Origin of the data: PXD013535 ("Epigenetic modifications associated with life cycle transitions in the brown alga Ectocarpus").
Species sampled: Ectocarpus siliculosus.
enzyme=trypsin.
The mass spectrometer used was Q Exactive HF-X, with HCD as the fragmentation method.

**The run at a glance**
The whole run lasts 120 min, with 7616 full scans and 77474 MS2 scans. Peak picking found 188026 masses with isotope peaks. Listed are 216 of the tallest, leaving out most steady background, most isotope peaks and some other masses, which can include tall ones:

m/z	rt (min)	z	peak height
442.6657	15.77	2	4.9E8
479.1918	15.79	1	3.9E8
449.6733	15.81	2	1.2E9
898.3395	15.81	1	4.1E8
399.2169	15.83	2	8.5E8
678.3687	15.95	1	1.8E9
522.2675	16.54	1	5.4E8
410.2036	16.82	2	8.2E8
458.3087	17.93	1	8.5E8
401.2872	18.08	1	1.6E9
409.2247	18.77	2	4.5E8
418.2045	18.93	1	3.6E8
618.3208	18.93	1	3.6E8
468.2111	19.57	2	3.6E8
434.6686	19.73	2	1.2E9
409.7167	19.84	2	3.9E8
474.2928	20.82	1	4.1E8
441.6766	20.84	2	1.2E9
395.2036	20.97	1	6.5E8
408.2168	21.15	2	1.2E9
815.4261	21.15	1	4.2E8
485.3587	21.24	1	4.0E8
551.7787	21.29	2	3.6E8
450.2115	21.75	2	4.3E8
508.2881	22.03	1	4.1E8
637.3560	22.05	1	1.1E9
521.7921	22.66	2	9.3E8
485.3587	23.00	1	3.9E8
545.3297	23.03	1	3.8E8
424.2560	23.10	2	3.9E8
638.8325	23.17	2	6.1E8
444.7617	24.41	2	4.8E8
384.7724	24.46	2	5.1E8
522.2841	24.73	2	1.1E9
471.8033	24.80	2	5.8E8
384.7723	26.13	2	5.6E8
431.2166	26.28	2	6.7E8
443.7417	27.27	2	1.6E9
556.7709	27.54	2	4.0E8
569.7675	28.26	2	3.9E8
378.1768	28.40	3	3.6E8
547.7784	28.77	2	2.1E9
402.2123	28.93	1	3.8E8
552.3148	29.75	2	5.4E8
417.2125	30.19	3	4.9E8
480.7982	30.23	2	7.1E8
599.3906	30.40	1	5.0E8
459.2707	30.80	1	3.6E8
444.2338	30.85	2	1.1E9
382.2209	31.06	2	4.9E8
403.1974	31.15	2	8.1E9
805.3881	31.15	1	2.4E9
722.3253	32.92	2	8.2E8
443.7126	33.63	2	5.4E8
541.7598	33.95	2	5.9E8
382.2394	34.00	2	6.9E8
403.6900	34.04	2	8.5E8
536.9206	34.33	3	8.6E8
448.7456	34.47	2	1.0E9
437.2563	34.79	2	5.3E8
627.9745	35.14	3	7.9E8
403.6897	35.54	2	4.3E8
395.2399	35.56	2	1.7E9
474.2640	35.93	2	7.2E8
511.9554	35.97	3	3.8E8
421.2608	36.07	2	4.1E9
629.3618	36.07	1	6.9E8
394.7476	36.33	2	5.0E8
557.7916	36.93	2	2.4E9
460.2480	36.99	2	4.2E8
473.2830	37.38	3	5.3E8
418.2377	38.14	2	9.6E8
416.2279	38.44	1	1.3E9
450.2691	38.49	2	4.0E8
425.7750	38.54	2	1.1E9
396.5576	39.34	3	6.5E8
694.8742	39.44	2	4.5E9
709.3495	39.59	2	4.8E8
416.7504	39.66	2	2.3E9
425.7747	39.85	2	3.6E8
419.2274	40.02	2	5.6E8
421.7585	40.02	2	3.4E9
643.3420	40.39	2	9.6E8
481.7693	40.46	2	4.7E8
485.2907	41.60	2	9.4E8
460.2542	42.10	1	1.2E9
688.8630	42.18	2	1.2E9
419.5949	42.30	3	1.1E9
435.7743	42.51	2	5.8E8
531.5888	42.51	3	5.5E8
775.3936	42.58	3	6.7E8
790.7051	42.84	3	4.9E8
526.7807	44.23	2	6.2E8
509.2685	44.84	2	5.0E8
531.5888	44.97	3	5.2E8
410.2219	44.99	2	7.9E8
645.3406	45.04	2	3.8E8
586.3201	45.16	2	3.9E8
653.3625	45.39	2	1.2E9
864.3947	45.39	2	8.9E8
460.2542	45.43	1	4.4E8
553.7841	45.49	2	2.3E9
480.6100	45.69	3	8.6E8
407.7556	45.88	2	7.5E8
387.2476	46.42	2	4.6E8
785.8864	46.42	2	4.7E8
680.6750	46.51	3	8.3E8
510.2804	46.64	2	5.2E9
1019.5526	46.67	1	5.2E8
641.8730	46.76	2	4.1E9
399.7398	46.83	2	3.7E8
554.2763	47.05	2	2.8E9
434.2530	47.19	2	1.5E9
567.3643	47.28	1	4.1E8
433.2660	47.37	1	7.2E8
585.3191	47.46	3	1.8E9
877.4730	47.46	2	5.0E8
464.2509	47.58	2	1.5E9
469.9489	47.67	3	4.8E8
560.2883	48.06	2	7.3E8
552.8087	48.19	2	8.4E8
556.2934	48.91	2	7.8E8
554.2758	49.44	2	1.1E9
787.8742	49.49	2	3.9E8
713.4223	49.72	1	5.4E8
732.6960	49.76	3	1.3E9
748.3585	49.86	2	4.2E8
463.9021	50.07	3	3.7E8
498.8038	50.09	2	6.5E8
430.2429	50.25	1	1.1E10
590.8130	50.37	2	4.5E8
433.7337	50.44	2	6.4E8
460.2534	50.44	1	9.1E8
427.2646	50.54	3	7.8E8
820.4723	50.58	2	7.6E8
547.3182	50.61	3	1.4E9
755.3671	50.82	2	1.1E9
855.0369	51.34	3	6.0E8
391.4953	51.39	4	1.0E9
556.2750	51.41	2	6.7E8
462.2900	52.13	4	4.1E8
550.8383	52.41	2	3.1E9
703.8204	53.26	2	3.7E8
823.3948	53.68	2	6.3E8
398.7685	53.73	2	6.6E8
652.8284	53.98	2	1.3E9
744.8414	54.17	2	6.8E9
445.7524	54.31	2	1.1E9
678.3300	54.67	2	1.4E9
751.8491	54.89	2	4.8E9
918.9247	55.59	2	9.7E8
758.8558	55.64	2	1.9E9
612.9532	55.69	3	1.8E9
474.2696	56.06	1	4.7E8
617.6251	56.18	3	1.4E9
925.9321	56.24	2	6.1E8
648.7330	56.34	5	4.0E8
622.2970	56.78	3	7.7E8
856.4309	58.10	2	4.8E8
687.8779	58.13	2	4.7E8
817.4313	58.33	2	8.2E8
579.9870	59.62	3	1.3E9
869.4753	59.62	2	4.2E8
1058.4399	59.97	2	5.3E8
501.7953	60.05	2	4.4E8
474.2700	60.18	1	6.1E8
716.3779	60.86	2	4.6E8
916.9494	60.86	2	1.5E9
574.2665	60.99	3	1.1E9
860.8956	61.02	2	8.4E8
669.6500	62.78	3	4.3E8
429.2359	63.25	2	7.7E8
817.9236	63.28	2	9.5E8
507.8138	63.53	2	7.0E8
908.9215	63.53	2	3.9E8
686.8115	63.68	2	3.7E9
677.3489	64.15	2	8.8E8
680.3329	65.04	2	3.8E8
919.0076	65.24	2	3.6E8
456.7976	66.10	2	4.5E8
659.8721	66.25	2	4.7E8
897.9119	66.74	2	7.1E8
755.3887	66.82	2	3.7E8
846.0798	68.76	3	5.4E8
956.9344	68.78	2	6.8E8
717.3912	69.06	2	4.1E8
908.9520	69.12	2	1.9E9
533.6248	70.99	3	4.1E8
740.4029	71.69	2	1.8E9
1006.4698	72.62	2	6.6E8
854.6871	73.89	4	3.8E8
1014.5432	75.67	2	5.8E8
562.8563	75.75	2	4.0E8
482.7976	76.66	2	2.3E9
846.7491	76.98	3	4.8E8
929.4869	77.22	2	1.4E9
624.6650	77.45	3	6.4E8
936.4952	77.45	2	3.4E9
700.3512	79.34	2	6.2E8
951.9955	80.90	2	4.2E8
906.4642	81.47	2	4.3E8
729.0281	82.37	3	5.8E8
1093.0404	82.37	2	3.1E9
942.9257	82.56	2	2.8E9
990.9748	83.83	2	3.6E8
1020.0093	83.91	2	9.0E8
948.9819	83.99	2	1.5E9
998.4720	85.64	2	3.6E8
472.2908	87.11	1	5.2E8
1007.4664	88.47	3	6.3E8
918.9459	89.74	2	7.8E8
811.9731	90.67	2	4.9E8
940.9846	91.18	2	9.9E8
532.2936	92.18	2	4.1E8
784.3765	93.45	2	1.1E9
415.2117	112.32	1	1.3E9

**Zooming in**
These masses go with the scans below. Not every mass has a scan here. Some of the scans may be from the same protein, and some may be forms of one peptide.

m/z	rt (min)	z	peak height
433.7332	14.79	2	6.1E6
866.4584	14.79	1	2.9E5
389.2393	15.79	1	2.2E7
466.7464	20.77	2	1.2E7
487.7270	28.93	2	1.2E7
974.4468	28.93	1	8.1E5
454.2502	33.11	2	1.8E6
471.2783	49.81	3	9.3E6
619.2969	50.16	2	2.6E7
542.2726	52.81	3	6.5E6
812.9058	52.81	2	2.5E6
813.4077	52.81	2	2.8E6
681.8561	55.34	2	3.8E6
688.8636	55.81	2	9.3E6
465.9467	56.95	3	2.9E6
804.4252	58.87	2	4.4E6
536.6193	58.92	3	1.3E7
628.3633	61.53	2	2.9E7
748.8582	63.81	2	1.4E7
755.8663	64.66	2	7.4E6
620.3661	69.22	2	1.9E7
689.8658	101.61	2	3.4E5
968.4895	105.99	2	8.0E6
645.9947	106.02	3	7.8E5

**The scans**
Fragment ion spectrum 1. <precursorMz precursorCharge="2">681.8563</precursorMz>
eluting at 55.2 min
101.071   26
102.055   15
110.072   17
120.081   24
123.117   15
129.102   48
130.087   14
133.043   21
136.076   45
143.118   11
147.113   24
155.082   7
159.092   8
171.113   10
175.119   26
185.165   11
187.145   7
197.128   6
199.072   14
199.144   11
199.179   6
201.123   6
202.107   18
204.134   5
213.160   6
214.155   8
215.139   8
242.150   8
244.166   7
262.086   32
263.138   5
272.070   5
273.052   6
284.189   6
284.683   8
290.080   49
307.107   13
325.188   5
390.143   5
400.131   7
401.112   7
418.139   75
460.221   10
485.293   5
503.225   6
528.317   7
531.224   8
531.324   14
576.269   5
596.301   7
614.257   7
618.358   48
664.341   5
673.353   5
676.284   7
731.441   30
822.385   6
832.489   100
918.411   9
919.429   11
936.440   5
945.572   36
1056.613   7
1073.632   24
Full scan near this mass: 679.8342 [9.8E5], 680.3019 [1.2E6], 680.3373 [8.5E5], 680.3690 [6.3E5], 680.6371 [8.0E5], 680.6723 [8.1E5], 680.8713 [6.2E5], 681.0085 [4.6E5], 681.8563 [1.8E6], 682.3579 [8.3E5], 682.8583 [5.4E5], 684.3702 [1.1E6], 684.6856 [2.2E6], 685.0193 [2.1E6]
Peaks accounted for: 101.071 is immonium Q, 102.055 is immonium E, 133.043 is a1, 175.119 is y1, 185.165 is internal-LV-28, 187.145 is internal-IT-28, 197.128 is internal-IT-18, 201.123 is internal-IS, 213.160 is internal-LV, 214.155 is internal-QI-28, 215.139 is internal-IT, 242.150 is internal-QI, 262.086 is a2, 272.070 is b2-18, 290.080 is b2, 390.143 is a3, 400.131 is b3-18, 401.112 is b3-17, 418.139 is b3, 503.225 is a4, 528.317 is y10-18^2, 531.224 is b4, 531.324 is y5, 614.257 is b5-18, 618.358 is y6, 731.441 is y7, 832.489 is y8, 945.572 is y9, 1056.613 is y10-17, 1073.632 is y10
Likeliest peptide: C[+57.0215]EQITISGSLVR
Conf.: firm
Not ruled out: none found
Protein: 60S ribosomal protein L13a (Esi_0008_0066, D7G6W9)

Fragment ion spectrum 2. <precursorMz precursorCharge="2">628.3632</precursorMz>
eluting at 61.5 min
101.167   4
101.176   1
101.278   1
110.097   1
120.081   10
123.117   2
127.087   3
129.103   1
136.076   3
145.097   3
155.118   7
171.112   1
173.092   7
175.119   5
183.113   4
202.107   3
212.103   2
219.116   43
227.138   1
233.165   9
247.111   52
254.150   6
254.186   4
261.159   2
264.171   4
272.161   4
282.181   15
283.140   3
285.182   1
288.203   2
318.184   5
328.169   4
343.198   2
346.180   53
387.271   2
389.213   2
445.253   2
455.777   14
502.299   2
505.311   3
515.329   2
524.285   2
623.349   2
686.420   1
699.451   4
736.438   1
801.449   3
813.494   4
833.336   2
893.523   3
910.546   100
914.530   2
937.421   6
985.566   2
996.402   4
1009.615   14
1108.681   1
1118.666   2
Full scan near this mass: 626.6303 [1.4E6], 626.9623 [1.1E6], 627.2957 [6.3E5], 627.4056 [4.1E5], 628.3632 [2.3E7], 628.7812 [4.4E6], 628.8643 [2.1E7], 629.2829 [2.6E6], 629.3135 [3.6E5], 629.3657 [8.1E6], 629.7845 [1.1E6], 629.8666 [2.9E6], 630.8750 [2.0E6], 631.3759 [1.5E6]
Peaks accounted for: 175.119 is y1, 183.113 is b2-64, 212.103 is internal-PN, 219.116 is a2, 247.111 is b2, 282.181 is b3-64, 283.140 is internal-PNA, 288.203 is y2, 318.184 is a3, 328.169 is b3-18, 346.180 is b3, 387.271 is y3, 455.777 is y8^2, 505.311 is y9^2, 515.329 is y4, 524.285 is internal-PNALQ, 623.349 is internal-PNALQV, 699.451 is y6, 813.494 is y7, 893.523 is y8-17, 910.546 is y8, 1009.615 is y9, 1108.681 is y10
Likeliest peptide: M[+15.9949]VVPNALQVIR
Conf.: firm
Not ruled out: none found
Protein: 60S ribosomal protein L13a (Esi_0008_0066, D7G6W9)

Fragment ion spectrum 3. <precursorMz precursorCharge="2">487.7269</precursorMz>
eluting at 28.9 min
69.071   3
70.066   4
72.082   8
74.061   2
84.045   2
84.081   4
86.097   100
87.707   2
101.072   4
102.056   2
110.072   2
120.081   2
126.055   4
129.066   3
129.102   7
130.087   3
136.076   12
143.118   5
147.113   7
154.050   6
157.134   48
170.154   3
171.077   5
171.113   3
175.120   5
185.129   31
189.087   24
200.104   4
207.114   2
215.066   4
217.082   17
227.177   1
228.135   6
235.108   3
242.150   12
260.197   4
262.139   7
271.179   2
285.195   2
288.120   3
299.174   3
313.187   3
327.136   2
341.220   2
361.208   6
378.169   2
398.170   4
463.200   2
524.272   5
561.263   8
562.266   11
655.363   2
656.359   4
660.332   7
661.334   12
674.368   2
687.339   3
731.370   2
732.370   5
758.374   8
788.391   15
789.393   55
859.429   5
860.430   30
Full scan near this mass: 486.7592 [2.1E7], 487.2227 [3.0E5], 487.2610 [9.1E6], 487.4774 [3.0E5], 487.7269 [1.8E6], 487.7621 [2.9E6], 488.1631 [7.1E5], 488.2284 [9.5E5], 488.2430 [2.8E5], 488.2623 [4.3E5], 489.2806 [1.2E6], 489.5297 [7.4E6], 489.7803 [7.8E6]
Peaks accounted for: 72.082 is immonium V, 84.045 is immonium E-18, 84.081 is immonium K-17, 102.056 is immonium E, 129.102 is y1-18, 130.087 is y1-17, 136.076 is immonium Y, 147.113 is y1, 189.087 is a2, 217.082 is b2, 262.139 is y2, 288.120 is b3, 361.208 is y3, 524.272 is y4, 687.339 is y5, 758.374 is y6
Likeliest peptide: SEAYYVDK
Conf.: firm
Not ruled out: none found
Protein: 60S ribosomal protein L13a (Esi_0008_0066, D7G6W9)

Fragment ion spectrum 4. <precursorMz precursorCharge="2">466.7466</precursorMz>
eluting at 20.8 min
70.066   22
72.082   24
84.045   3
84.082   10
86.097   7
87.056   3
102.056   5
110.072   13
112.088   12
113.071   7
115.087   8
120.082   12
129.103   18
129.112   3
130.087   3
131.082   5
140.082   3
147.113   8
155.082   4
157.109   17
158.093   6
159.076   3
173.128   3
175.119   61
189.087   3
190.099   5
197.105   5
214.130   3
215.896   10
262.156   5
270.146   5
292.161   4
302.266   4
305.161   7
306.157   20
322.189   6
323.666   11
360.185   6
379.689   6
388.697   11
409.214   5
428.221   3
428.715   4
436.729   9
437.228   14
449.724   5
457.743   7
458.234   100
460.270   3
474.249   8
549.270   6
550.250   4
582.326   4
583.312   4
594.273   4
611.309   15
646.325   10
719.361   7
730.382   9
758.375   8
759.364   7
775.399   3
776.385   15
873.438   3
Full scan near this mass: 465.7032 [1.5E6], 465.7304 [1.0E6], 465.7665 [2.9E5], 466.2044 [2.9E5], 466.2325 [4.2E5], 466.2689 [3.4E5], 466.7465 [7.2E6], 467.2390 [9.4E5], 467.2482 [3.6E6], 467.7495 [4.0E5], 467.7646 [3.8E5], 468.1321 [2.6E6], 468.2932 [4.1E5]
Peaks accounted for: 70.066 is immonium P, 110.072 is immonium H, 112.088 is immonium R-17, 120.082 is immonium F, 129.112 is a1, 155.082 is internal-GP, 157.109 is y1-18, 158.093 is y1-17, 175.119 is y1, 197.105 is b2-17, 214.130 is b2, 305.161 is y2-17, 306.157 is b5^2, 322.189 is y2, 360.185 is y5^2, 379.689 is b6^2, 388.697 is y6^2, 457.743 is p-18^2, 458.234 is p-17^2, 474.249 is b4, 583.312 is a5, 594.273 is b5-17, 611.309 is b5, 719.361 is y5, 730.382 is a6, 758.375 is b6, 759.364 is y6-17, 776.385 is y6
Likeliest peptide: RGPYHFR
Conf.: firm
Not ruled out: none found
Protein: 60S ribosomal protein L13a (Esi_0008_0066, D7G6W9)

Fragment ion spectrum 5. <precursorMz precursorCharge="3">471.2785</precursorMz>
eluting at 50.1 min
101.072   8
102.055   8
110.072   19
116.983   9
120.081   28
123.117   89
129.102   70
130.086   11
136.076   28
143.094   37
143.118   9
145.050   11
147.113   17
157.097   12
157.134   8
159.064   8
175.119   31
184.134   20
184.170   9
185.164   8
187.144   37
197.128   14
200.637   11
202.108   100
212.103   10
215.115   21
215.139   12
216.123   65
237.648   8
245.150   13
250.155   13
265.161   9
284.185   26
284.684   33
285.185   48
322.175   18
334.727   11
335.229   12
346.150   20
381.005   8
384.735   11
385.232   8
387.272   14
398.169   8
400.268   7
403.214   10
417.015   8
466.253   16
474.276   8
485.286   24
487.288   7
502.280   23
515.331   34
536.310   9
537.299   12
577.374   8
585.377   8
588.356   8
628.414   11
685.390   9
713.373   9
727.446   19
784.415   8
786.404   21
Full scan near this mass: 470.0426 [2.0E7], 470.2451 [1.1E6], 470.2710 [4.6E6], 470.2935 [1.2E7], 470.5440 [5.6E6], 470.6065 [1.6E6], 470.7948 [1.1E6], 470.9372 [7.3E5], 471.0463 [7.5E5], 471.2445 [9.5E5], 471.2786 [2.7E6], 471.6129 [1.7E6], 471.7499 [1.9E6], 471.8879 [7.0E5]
Against scan 2, the neutral mass is about 156.10 Da heavier. The peaks in common include scan 2's y1, y3 and y4. Shifted by that mass: scan 2's b2 to 403.214 (b3 here), b3 to 502.280 (b4 here).
Peaks accounted for: 101.072 is immonium Q, 175.119 is y1, 202.108 is b3^2, 387.272 is y3, 403.214 is b3, 502.280 is b4, 515.331 is y4, 628.414 is y5, 713.373 is b6, 784.415 is b7
Likeliest peptide: RM[+15.9949]VVPNALQVIR
Conf.: firm
Not ruled out: none found
Protein: 60S ribosomal protein L13a (Esi_0008_0066, D7G6W9)

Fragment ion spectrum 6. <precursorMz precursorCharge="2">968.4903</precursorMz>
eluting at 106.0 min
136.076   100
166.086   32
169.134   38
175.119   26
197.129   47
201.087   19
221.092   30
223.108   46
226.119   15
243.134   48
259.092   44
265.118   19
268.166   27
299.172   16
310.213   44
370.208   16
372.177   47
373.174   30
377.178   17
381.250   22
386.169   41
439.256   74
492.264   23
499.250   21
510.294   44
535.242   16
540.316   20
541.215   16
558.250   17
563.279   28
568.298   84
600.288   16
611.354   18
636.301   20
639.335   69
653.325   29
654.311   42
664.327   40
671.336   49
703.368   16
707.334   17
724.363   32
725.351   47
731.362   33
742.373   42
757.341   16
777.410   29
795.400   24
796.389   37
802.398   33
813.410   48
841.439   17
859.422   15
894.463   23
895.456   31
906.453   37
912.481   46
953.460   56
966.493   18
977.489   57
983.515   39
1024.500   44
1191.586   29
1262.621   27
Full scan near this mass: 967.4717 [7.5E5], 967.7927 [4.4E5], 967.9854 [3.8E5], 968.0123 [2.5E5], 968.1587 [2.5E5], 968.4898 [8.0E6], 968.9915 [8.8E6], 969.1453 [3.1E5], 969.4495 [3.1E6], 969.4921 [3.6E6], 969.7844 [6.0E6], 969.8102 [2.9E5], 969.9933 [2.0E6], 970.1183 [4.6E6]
Peaks accounted for: 136.076 is immonium Y, 166.086 is y1, 169.134 is internal-PV-28, 197.129 is internal-PV, 201.087 is internal-AE, 221.092 is internal-YG, 223.108 is y2, 226.119 is b3-18, 243.134 is internal-LE, 259.092 is internal-EE, 268.166 is internal-VAP, 299.172 is internal-ANL, 310.213 is internal-PVL, 370.208 is internal-ANLA, 372.177 is internal-LEE, 373.174 is b4, 381.250 is internal-APVL, 386.169 is y3, 439.256 is internal-PVLE, 535.242 is internal-LEEY, 558.250 is b6, 568.298 is internal-PVLEE, 653.325 is b7-18, 654.311 is b7-17, 671.336 is b7, 724.363 is b8-18, 725.351 is b8-17, 731.362 is internal-PVLEEY, 742.373 is b8, 757.341 is y6, 795.400 is b9-18, 796.389 is b9-17, 813.410 is b9, 894.463 is b10-18, 895.456 is b10-17, 912.481 is b10, 953.460 is y8, 966.493 is b11-17, 983.515 is b11, 1024.500 is y9
Likeliest peptide: ATAEANLAAVAPVLEEYGF
Conf.: firm
Not ruled out: none found
Protein: 60S ribosomal protein L13a (Esi_0008_0066, D7G6W9)

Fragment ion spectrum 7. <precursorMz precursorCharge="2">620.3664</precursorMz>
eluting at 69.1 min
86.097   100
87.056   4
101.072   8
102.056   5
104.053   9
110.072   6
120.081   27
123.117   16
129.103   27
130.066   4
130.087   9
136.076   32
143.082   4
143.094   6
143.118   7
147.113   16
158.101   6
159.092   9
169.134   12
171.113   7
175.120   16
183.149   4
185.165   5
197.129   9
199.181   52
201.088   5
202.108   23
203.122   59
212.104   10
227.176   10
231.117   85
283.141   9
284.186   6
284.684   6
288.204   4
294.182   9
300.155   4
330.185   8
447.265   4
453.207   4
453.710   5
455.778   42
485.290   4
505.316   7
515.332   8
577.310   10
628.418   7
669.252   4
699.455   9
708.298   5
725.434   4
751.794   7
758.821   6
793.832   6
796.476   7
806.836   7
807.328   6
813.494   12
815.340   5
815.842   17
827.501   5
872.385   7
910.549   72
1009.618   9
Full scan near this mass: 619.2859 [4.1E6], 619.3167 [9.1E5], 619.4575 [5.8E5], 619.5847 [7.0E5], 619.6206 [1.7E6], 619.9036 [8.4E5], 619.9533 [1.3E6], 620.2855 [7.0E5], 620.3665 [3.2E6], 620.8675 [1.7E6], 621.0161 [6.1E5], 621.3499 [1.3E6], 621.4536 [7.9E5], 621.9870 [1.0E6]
Against scan 2, this peptide measures about 15.99 Da lighter. Recurring here: scan 2's y2, y4, y6, y7, y8, y8^2, y9 and y9^2. Moved by the same mass: that scan's b2 to 231.117, b3 to 330.185.
Peaks accounted for: 86.097 is immonium L/I, 87.056 is immonium N, 101.072 is immonium Q, 104.053 is immonium M, 169.134 is internal-VP-28, 175.120 is y1, 197.129 is internal-VP, 203.122 is a2, 212.104 is internal-PN, 231.117 is b2, 283.141 is internal-PNA, 288.204 is y2, 330.185 is b3, 447.265 is y8-17^2, 455.778 is y8^2, 505.316 is y9^2, 515.332 is y4, 628.418 is y5, 699.455 is y6, 796.476 is y7-17, 813.494 is y7, 910.549 is y8, 1009.618 is y9
Likeliest peptide: MVVPNALQVIR
Conf.: firm
Not ruled out: none found
Protein: 60S ribosomal protein L13a (Esi_0008_0066, D7G6W9)

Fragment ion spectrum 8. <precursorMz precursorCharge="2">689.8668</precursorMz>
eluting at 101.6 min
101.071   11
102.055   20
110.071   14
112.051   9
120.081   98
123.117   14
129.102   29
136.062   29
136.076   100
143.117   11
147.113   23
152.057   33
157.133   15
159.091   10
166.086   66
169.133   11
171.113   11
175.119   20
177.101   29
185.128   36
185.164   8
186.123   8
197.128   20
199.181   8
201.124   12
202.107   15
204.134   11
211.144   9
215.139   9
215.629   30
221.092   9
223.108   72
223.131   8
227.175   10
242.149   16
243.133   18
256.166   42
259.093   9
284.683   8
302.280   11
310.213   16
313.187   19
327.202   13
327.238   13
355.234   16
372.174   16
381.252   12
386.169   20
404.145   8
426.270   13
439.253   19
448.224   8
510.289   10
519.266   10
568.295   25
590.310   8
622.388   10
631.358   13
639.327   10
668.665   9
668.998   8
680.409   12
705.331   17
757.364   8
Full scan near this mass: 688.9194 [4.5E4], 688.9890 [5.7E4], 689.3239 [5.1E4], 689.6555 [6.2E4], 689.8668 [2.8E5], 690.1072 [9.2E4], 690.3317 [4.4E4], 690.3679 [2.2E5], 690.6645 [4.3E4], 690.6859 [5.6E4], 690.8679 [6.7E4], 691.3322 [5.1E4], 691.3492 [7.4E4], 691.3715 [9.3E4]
Compared with scan 6, this peptide measures about 557.25 Da lighter. The peaks in common include scan 6's y1, y2 and y3. Shifted by that mass: scan 6's b8 to 185.128 (b2 here), b9 to 256.166 (b3 here), b10 to 355.234 (b4 here), b11 to 426.270 (b5 here).
Peaks accounted for: 102.055 is immonium E, 120.081 is immonium F, 136.076 is immonium Y, 157.133 is a2, 166.086 is y1, 185.128 is b2, 223.108 is y2, 242.149 is internal-AAV, 256.166 is b3, 310.213 is internal-PVL, 313.187 is internal-AAVA, 327.238 is a4, 355.234 is b4, 372.174 is internal-LEE, 381.252 is internal-APVL, 386.169 is y3, 426.270 is b5, 439.253 is internal-PVLE, 568.295 is internal-PVLEE, 622.388 is b7
Likeliest peptide: LAAVAPVLEEYGF
Conf.: firm
Not ruled out: none found
Protein: 60S ribosomal protein L13a (Esi_0008_0066, D7G6W9)

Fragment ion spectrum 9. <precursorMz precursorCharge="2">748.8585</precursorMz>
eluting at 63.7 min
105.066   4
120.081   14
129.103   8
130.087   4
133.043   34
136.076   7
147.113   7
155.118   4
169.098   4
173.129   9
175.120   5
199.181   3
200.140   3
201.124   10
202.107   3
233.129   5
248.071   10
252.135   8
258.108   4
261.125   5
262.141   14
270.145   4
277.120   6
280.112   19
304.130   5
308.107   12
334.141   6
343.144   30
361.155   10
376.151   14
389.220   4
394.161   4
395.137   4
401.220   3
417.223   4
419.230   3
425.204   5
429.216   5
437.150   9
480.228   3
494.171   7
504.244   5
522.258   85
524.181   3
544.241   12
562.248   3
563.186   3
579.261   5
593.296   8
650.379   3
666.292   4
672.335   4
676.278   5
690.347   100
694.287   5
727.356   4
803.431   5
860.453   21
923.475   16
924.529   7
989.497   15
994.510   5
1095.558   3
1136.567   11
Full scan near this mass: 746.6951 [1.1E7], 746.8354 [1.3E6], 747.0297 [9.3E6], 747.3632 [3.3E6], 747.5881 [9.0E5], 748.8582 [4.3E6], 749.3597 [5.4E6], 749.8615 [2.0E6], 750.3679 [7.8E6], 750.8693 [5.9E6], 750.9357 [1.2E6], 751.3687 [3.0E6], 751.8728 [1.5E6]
Peaks accounted for: 120.081 is immonium F, 129.103 is y1-18, 130.087 is y1-17, 133.043 is immonium C(cam), 136.076 is immonium Y, 147.113 is y1, 169.098 is internal-PA, 173.129 is a2, 201.124 is b2, 233.129 is internal-PY-28, 248.071 is internal-SC[+57.0215], 261.125 is internal-PY, 262.141 is y2, 277.120 is internal-FE, 280.112 is internal-C[+57.0215]F-28, 308.107 is internal-C[+57.0215]F, 334.141 is internal-FEG, 343.144 is b3-18, 361.155 is b3, 376.151 is internal-PYD, 395.137 is internal-SC[+57.0215]F, 425.204 is y3, 429.216 is internal-PAPY, 437.150 is internal-C[+57.0215]FE, 494.171 is internal-C[+57.0215]FEG, 504.244 is y4-18, 522.258 is y4, 524.181 is internal-SC[+57.0215]FE, 544.241 is internal-PAPYD, 593.296 is y5, 666.292 is a6, 672.335 is y6-18, 676.278 is b6-18, 690.347 is y6, 694.287 is b6, 803.431 is y7, 860.453 is y8, 989.497 is y9, 1136.567 is y10
Likeliest peptide: LSC[+57.0215]FEGIPAPYDK
Conf.: firm
Not ruled out: none found
Protein: 60S ribosomal protein L13a (Esi_0008_0066, D7G6W9)

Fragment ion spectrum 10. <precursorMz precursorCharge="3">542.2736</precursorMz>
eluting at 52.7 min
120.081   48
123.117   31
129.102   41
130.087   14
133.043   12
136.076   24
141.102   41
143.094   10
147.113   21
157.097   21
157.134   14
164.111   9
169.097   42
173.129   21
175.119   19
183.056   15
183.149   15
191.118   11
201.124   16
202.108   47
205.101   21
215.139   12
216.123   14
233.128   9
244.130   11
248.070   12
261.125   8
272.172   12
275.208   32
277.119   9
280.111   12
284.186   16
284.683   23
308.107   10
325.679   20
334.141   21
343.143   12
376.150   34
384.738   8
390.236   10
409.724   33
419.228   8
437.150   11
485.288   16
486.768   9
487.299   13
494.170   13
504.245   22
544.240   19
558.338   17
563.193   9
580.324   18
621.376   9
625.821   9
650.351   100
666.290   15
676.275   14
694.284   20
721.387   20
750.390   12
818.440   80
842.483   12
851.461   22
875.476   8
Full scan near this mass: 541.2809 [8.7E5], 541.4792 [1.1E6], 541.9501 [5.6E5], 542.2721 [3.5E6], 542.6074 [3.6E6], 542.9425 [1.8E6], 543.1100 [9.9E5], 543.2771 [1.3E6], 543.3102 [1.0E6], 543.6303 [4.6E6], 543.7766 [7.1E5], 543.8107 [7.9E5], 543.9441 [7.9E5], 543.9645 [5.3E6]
Compared with scan 9, the neutral mass is about 128.10 Da heavier. The peaks in common include that scan's b2, b6 and y1. Shifted by that mass: that scan's y2 to 390.236 (y3 here), y4 to 650.351 (y5 here), y5 to 721.387 (y6 here), y6 to 818.440 (y7 here).
Peaks accounted for: 120.081 is immonium F, 129.102 is y1-18, 130.087 is y1-17, 133.043 is immonium C(cam), 136.076 is immonium Y, 147.113 is y1, 173.129 is a2, 201.124 is b2, 275.208 is y2, 325.679 is y5^2, 334.141 is internal-FEG, 343.143 is b3-18, 376.150 is internal-PYD, 390.236 is y3, 409.724 is y7^2, 437.150 is internal-C[+57.0215]FE, 494.170 is internal-C[+57.0215]FEG, 504.245 is internal-PYDK, 544.240 is internal-PAPYD, 650.351 is y5, 666.290 is a6, 676.275 is b6-18, 694.284 is b6, 721.387 is y6, 818.440 is y7
Likeliest peptide: LSC[+57.0215]FEGIPAPYDKK
Conf.: firm
Not ruled out: none found
Protein: 60S ribosomal protein L13a (Esi_0008_0066, D7G6W9)

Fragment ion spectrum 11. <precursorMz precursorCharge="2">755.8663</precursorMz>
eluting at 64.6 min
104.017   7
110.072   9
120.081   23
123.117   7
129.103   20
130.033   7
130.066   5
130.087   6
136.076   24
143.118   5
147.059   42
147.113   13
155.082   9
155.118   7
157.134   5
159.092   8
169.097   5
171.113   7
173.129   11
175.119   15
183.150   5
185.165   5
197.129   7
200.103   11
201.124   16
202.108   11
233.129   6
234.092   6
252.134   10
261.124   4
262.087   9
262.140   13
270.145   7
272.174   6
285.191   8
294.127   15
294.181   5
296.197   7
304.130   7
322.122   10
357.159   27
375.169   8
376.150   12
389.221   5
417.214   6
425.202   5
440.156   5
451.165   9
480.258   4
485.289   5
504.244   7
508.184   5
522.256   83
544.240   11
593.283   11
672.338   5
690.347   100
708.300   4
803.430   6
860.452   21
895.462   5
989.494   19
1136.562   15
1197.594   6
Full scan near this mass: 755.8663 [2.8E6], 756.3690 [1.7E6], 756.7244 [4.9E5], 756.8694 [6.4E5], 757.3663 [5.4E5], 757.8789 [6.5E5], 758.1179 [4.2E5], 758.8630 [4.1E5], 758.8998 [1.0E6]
Compared with scan 9, the neutral mass is about 14.02 Da heavier. The peaks in common include that scan's y1, y2, y3, y4, y6, y7, y8 and y10. Moved by the same mass: that scan's b3 to 375.169, b6 to 708.300.
Peaks accounted for: 120.081 is immonium F, 129.103 is y1-18, 130.087 is y1-17, 136.076 is immonium Y, 143.118 is internal-GI-28, 147.113 is y1, 169.097 is internal-PA, 171.113 is internal-GI, 173.129 is a2, 201.124 is b2, 233.129 is internal-PY-28, 234.092 is internal-SC[+71.0371]-28, 261.124 is internal-PY, 262.087 is internal-SC[+71.0371], 262.140 is y2, 294.127 is internal-C[+71.0371]F-28, 322.122 is internal-C[+71.0371]F, 357.159 is b3-18, 375.169 is b3, 376.150 is internal-PYD, 425.202 is y3, 451.165 is internal-C[+71.0371]FE, 504.244 is y4-18, 508.184 is internal-C[+71.0371]FEG, 522.256 is y4, 544.240 is internal-PAPYD, 672.338 is y6-18, 690.347 is y6, 708.300 is b6, 803.430 is y7, 860.452 is y8, 1136.562 is y10
Likeliest peptide: LSC[+71.0371]FEGIPAPYDK
Conf.: good
Not ruled out: none found
Protein: 60S ribosomal protein L13a (Esi_0008_0066, D7G6W9)

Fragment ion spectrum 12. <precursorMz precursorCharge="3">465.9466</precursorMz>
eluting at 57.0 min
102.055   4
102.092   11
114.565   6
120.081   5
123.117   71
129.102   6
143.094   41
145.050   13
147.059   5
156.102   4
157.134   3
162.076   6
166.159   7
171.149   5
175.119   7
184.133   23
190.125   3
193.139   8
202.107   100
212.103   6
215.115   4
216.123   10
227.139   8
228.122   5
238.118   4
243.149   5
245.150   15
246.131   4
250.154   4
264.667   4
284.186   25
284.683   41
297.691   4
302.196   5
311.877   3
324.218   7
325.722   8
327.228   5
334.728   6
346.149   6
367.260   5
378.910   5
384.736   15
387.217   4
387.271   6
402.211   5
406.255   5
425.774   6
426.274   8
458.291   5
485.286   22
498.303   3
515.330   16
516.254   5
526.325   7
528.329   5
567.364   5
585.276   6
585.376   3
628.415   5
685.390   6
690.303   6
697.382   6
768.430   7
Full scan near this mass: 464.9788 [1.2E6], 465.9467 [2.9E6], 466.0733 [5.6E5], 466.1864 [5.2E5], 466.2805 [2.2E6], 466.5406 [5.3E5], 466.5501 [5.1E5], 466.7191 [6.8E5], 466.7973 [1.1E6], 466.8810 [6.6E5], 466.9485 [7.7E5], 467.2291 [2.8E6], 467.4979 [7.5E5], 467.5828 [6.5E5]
Compared with scan 5, this peptide measures about 16.00 Da lighter. Shared peaks include scan 5's y1, y3, y4 and y5. Moved by the same mass: scan 5's b3 to 387.217, b6 to 697.382.
Peaks accounted for: 175.119 is y1, 387.217 is b3, 387.271 is y3, 498.303 is y4-17, 515.330 is y4, 628.415 is y5, 697.382 is b6
Likeliest peptide: RMVVPNALQVIR
Conf.: good
Not ruled out: none found
Protein: 60S ribosomal protein L13a (Esi_0008_0066, D7G6W9)

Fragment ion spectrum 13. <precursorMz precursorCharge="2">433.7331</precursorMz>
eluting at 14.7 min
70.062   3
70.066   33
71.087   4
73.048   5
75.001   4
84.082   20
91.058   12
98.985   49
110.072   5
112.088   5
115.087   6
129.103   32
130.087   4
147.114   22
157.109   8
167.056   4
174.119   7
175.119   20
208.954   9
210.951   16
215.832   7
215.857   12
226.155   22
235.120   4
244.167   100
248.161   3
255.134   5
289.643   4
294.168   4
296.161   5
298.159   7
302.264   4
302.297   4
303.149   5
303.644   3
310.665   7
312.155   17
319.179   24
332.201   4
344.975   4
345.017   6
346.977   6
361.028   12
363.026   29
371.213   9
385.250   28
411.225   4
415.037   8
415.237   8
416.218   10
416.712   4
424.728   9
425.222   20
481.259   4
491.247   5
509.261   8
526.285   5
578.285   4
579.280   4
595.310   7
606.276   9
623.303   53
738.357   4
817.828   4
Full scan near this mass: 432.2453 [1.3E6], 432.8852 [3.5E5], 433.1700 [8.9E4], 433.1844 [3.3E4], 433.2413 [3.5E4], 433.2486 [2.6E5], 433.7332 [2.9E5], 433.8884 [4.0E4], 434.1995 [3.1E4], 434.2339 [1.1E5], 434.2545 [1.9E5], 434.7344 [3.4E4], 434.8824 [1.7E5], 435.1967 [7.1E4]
Peaks accounted for: 70.066 is immonium P, 84.082 is immonium K-17, 110.072 is immonium H, 112.088 is immonium R-17, 129.103 is y1-18, 130.087 is y1-17, 147.114 is y1, 226.155 is y2-18, 244.167 is y2, 255.134 is b4^2, 294.168 is b2, 303.149 is b5-18^2, 303.644 is b5-17^2, 312.155 is b5^2, 424.728 is p-18^2, 425.222 is p-17^2, 491.247 is b4-18, 509.261 is b4, 595.310 is a5, 606.276 is b5-17, 623.303 is b5
Likeliest peptide: RHNTNPK
Conf.: good
Not ruled out: none found
Protein: 60S ribosomal protein L13a (Esi_0008_0066, D7G6W9)

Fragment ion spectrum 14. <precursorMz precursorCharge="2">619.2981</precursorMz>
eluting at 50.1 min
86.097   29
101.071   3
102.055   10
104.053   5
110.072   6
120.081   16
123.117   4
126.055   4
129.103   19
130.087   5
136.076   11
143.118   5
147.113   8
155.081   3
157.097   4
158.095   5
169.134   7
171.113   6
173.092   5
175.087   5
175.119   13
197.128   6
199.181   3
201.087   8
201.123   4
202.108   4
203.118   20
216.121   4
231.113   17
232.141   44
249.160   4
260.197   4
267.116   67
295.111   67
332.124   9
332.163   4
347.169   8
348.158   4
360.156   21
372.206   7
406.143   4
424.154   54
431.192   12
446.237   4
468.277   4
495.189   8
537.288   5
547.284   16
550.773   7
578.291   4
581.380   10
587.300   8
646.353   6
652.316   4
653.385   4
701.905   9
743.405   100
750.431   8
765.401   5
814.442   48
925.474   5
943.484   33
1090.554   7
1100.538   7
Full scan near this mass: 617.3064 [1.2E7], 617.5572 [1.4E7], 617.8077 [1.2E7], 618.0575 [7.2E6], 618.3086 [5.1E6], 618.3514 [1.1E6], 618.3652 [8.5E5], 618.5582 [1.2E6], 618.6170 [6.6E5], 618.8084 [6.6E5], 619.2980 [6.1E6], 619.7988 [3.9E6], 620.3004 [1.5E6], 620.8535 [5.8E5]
Peaks accounted for: 102.055 is immonium E, 104.053 is immonium M, 120.081 is immonium F, 158.095 is y1-17, 169.134 is internal-PV-28, 173.092 is internal-EA-28, 175.119 is y1, 197.128 is internal-PV, 201.087 is internal-EA, 201.123 is internal-VT, 231.113 is b2-64, 232.141 is y2, 267.116 is a2, 295.111 is b2, 347.169 is y3, 348.158 is internal-FEA, 360.156 is b3-64, 372.206 is y7^2, 406.143 is b3-18, 424.154 is b3, 431.192 is b4-64, 446.237 is y4, 495.189 is b4, 547.284 is y5, 587.300 is p-64^2, 646.353 is y6, 743.405 is y7, 814.442 is y8, 925.474 is y9-18, 943.484 is y9, 1090.554 is y10
Likeliest peptide: M[+15.9949]FEAPVTVDGR
Conf.: firm
Not ruled out: none found
Protein: 60S ribosomal protein L13a (Esi_0008_0066, D7G6W9)

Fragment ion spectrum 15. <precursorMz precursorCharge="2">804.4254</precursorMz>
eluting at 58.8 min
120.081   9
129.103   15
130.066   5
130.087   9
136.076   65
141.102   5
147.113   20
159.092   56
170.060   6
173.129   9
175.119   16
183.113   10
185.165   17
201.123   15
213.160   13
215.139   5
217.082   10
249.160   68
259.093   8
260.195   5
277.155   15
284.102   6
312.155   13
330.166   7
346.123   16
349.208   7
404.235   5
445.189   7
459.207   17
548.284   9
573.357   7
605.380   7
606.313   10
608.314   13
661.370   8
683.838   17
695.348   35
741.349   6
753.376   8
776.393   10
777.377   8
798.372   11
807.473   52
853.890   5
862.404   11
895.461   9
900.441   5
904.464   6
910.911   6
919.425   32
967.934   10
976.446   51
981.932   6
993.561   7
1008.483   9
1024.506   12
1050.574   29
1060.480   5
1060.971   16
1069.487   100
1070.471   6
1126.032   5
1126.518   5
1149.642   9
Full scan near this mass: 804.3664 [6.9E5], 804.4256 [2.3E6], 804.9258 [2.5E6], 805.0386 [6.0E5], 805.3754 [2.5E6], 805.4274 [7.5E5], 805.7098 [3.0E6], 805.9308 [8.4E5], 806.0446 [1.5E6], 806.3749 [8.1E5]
Peaks accounted for: 129.103 is y1-18, 130.087 is y1-17, 147.113 is y1, 159.092 is immonium W, 173.129 is a2, 183.113 is b2-18, 201.123 is b2, 260.195 is y2, 312.155 is b3-18, 330.166 is b3, 346.123 is internal-SEE, 445.189 is internal-SEEV, 459.207 is b4, 548.284 is internal-PHAEL, 573.357 is y5, 661.370 is internal-PHAELI, 807.473 is y7, 993.561 is y8, 1050.574 is y9, 1149.642 is y10
Likeliest peptide: LSEEVGWPHAELIK
Conf.: firm
Not ruled out: none found
Protein: 60S ribosomal protein L13a (Esi_0008_0066, D7G6W9)

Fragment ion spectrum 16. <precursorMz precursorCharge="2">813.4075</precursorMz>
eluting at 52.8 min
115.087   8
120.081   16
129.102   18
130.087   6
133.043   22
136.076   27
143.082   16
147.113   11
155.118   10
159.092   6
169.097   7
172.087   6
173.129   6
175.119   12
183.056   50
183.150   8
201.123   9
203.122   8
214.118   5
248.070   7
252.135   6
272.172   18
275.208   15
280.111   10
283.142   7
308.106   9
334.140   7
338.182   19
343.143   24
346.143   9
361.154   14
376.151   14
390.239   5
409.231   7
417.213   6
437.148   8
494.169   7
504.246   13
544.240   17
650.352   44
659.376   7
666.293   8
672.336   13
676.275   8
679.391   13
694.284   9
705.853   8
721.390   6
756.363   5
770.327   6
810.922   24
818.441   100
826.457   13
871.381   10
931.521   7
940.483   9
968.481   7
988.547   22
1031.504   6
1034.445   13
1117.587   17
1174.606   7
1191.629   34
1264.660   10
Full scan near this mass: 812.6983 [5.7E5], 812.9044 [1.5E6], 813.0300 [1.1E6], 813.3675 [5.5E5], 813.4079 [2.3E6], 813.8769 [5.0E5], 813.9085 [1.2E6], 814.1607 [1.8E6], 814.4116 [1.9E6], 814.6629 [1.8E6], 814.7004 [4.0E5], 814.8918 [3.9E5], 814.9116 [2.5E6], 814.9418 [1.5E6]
Peaks accounted for: 120.081 is immonium F, 129.102 is y1-18, 130.087 is y1-17, 133.043 is immonium C(cam), 136.076 is immonium Y, 147.113 is y1, 169.097 is internal-PA, 173.129 is a2, 201.123 is b2, 248.070 is internal-SC[+57.0215], 275.208 is y2, 280.111 is internal-C[+57.0215]F-28, 308.106 is internal-C[+57.0215]F, 334.140 is internal-FEG, 343.143 is b3-18, 361.154 is b3, 376.151 is internal-PYD, 390.239 is y3, 437.148 is internal-C[+57.0215]FE, 494.169 is internal-C[+57.0215]FEG, 504.246 is internal-PYDK, 544.240 is internal-PAPYD, 650.352 is y5, 666.293 is a6, 672.336 is internal-PAPYDK, 676.275 is b6-18, 694.284 is b6, 721.390 is y6, 756.363 is y13^2, 818.441 is y7, 931.521 is y8, 988.547 is y9, 1117.587 is y10, 1264.660 is y11
Likeliest peptide: LSC[+57.0215]FEGIPAPYDKK selected as M+1
Conf.: firm
Not ruled out: none found
Protein: 60S ribosomal protein L13a (Esi_0008_0066, D7G6W9)

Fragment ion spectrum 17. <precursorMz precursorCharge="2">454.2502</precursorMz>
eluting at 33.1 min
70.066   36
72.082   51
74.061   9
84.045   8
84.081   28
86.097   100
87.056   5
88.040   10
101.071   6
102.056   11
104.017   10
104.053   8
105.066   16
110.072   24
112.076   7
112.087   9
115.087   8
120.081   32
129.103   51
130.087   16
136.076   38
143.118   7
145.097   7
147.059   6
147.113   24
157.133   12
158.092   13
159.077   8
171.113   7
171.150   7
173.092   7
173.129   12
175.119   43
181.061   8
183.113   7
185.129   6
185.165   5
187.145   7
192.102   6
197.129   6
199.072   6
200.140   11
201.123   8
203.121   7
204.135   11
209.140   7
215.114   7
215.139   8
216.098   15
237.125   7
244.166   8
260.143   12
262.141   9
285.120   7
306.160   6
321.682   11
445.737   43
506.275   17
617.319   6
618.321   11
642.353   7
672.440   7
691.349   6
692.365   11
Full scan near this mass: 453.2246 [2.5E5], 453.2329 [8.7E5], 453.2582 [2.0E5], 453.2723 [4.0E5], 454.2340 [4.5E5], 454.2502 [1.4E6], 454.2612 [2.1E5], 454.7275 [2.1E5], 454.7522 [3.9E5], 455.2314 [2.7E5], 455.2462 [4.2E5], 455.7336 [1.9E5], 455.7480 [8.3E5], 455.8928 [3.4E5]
Peaks accounted for: 72.082 is immonium V, 86.097 is immonium L/I, 112.087 is immonium R-17, 120.081 is immonium F, 158.092 is y1-17, 175.119 is y1, 215.114 is y2-17, 445.737 is p-17^2
Likeliest peptide: RFC[+57.0215]VLGR
Conf.: tentative
Not ruled out: none found
Protein: 60S ribosomal protein L13a (Esi_0008_0066, D7G6W9), if the peptide is right

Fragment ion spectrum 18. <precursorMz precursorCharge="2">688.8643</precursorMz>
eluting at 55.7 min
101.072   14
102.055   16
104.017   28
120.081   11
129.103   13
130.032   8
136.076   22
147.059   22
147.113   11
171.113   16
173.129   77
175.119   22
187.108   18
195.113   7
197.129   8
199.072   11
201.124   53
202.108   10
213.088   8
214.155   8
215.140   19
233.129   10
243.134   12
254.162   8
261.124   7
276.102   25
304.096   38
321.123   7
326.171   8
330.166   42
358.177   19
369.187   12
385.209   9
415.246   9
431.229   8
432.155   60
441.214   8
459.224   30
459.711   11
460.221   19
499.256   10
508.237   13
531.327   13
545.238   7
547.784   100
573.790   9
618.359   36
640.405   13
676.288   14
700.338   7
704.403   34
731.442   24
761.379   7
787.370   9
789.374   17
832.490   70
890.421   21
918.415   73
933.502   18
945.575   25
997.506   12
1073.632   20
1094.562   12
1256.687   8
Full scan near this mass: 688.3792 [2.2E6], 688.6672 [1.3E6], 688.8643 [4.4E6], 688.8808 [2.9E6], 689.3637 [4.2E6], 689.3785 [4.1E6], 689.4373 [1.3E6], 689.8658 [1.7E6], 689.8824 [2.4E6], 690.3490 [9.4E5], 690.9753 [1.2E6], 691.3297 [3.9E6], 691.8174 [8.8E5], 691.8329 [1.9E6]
Relative to scan 1, the neutral mass is about 14.02 Da heavier. The peaks in common include that scan's y1, y5, y6, y7, y8, y9 and y10. Shifted by that mass: that scan's b2 to 304.096, b3 to 432.155, b4 to 545.238.
Peaks accounted for: 101.072 is immonium Q, 102.055 is immonium E, 147.059 is a1, 175.119 is y1, 276.102 is a2, 304.096 is b2, 432.155 is b3, 531.327 is y5, 545.238 is b4, 618.359 is y6, 731.442 is y7, 832.490 is y8, 945.575 is y9, 1073.632 is y10
Likeliest peptide: C[+71.0371]EQITISGSLVR
Conf.: fair
Not ruled out: none found
Protein: 60S ribosomal protein L13a (Esi_0008_0066, D7G6W9), if the peptide is right

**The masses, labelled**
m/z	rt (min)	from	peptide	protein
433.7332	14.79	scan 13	RHNTNPK	60S ribosomal protein L13a (D7G6W9)
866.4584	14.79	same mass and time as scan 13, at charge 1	RHNTNPK	60S ribosomal protein L13a (D7G6W9)
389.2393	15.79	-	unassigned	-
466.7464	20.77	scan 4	RGPYHFR	60S ribosomal protein L13a (D7G6W9)
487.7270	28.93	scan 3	SEAYYVDK	60S ribosomal protein L13a (D7G6W9)
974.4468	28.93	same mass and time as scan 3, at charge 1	SEAYYVDK	60S ribosomal protein L13a (D7G6W9)
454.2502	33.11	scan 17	RFC[+57.0215]VLGR (uncertain)	60S ribosomal protein L13a (D7G6W9), if the peptide is right
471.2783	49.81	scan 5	RM[+15.9949]VVPNALQVIR	60S ribosomal protein L13a (D7G6W9)
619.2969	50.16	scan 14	M[+15.9949]FEAPVTVDGR	60S ribosomal protein L13a (D7G6W9)
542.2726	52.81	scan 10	LSC[+57.0215]FEGIPAPYDKK	60S ribosomal protein L13a (D7G6W9)
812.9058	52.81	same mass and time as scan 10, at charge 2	LSC[+57.0215]FEGIPAPYDKK	60S ribosomal protein L13a (D7G6W9)
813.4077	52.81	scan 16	LSC[+57.0215]FEGIPAPYDKK selected as M+1	60S ribosomal protein L13a (D7G6W9)
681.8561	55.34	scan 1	C[+57.0215]EQITISGSLVR	60S ribosomal protein L13a (D7G6W9)
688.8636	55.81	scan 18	C[+71.0371]EQITISGSLVR (uncertain)	60S ribosomal protein L13a (D7G6W9), if the peptide is right
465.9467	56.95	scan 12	RMVVPNALQVIR	60S ribosomal protein L13a (D7G6W9)
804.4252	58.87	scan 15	LSEEVGWPHAELIK	60S ribosomal protein L13a (D7G6W9)
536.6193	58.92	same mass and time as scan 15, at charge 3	LSEEVGWPHAELIK	60S ribosomal protein L13a (D7G6W9)
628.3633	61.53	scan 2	M[+15.9949]VVPNALQVIR	60S ribosomal protein L13a (D7G6W9)
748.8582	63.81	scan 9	LSC[+57.0215]FEGIPAPYDK	60S ribosomal protein L13a (D7G6W9)
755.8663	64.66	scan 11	LSC[+71.0371]FEGIPAPYDK	60S ribosomal protein L13a (D7G6W9)
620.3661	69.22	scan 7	MVVPNALQVIR	60S ribosomal protein L13a (D7G6W9)
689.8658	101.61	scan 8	LAAVAPVLEEYGF	60S ribosomal protein L13a (D7G6W9)
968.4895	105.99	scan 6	ATAEANLAAVAPVLEEYGF	60S ribosomal protein L13a (D7G6W9)
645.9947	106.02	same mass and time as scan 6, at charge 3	ATAEANLAAVAPVLEEYGF	60S ribosomal protein L13a (D7G6W9)

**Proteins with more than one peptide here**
- Scans 1, 2, 3, 4, 5, 6, 7, 8, 9, 10, 11, 12, 13, 14, 15 and 16: 12 peptides of 60S ribosomal protein L13a (Esi_0008_0066, D7G6W9). These scans cover residues 1-11, 37-48, 60-73, 101-114, 116-127, 140-153, 163-170 and 180-198 of its 198 residues. Scans 17 and 18 may belong here too.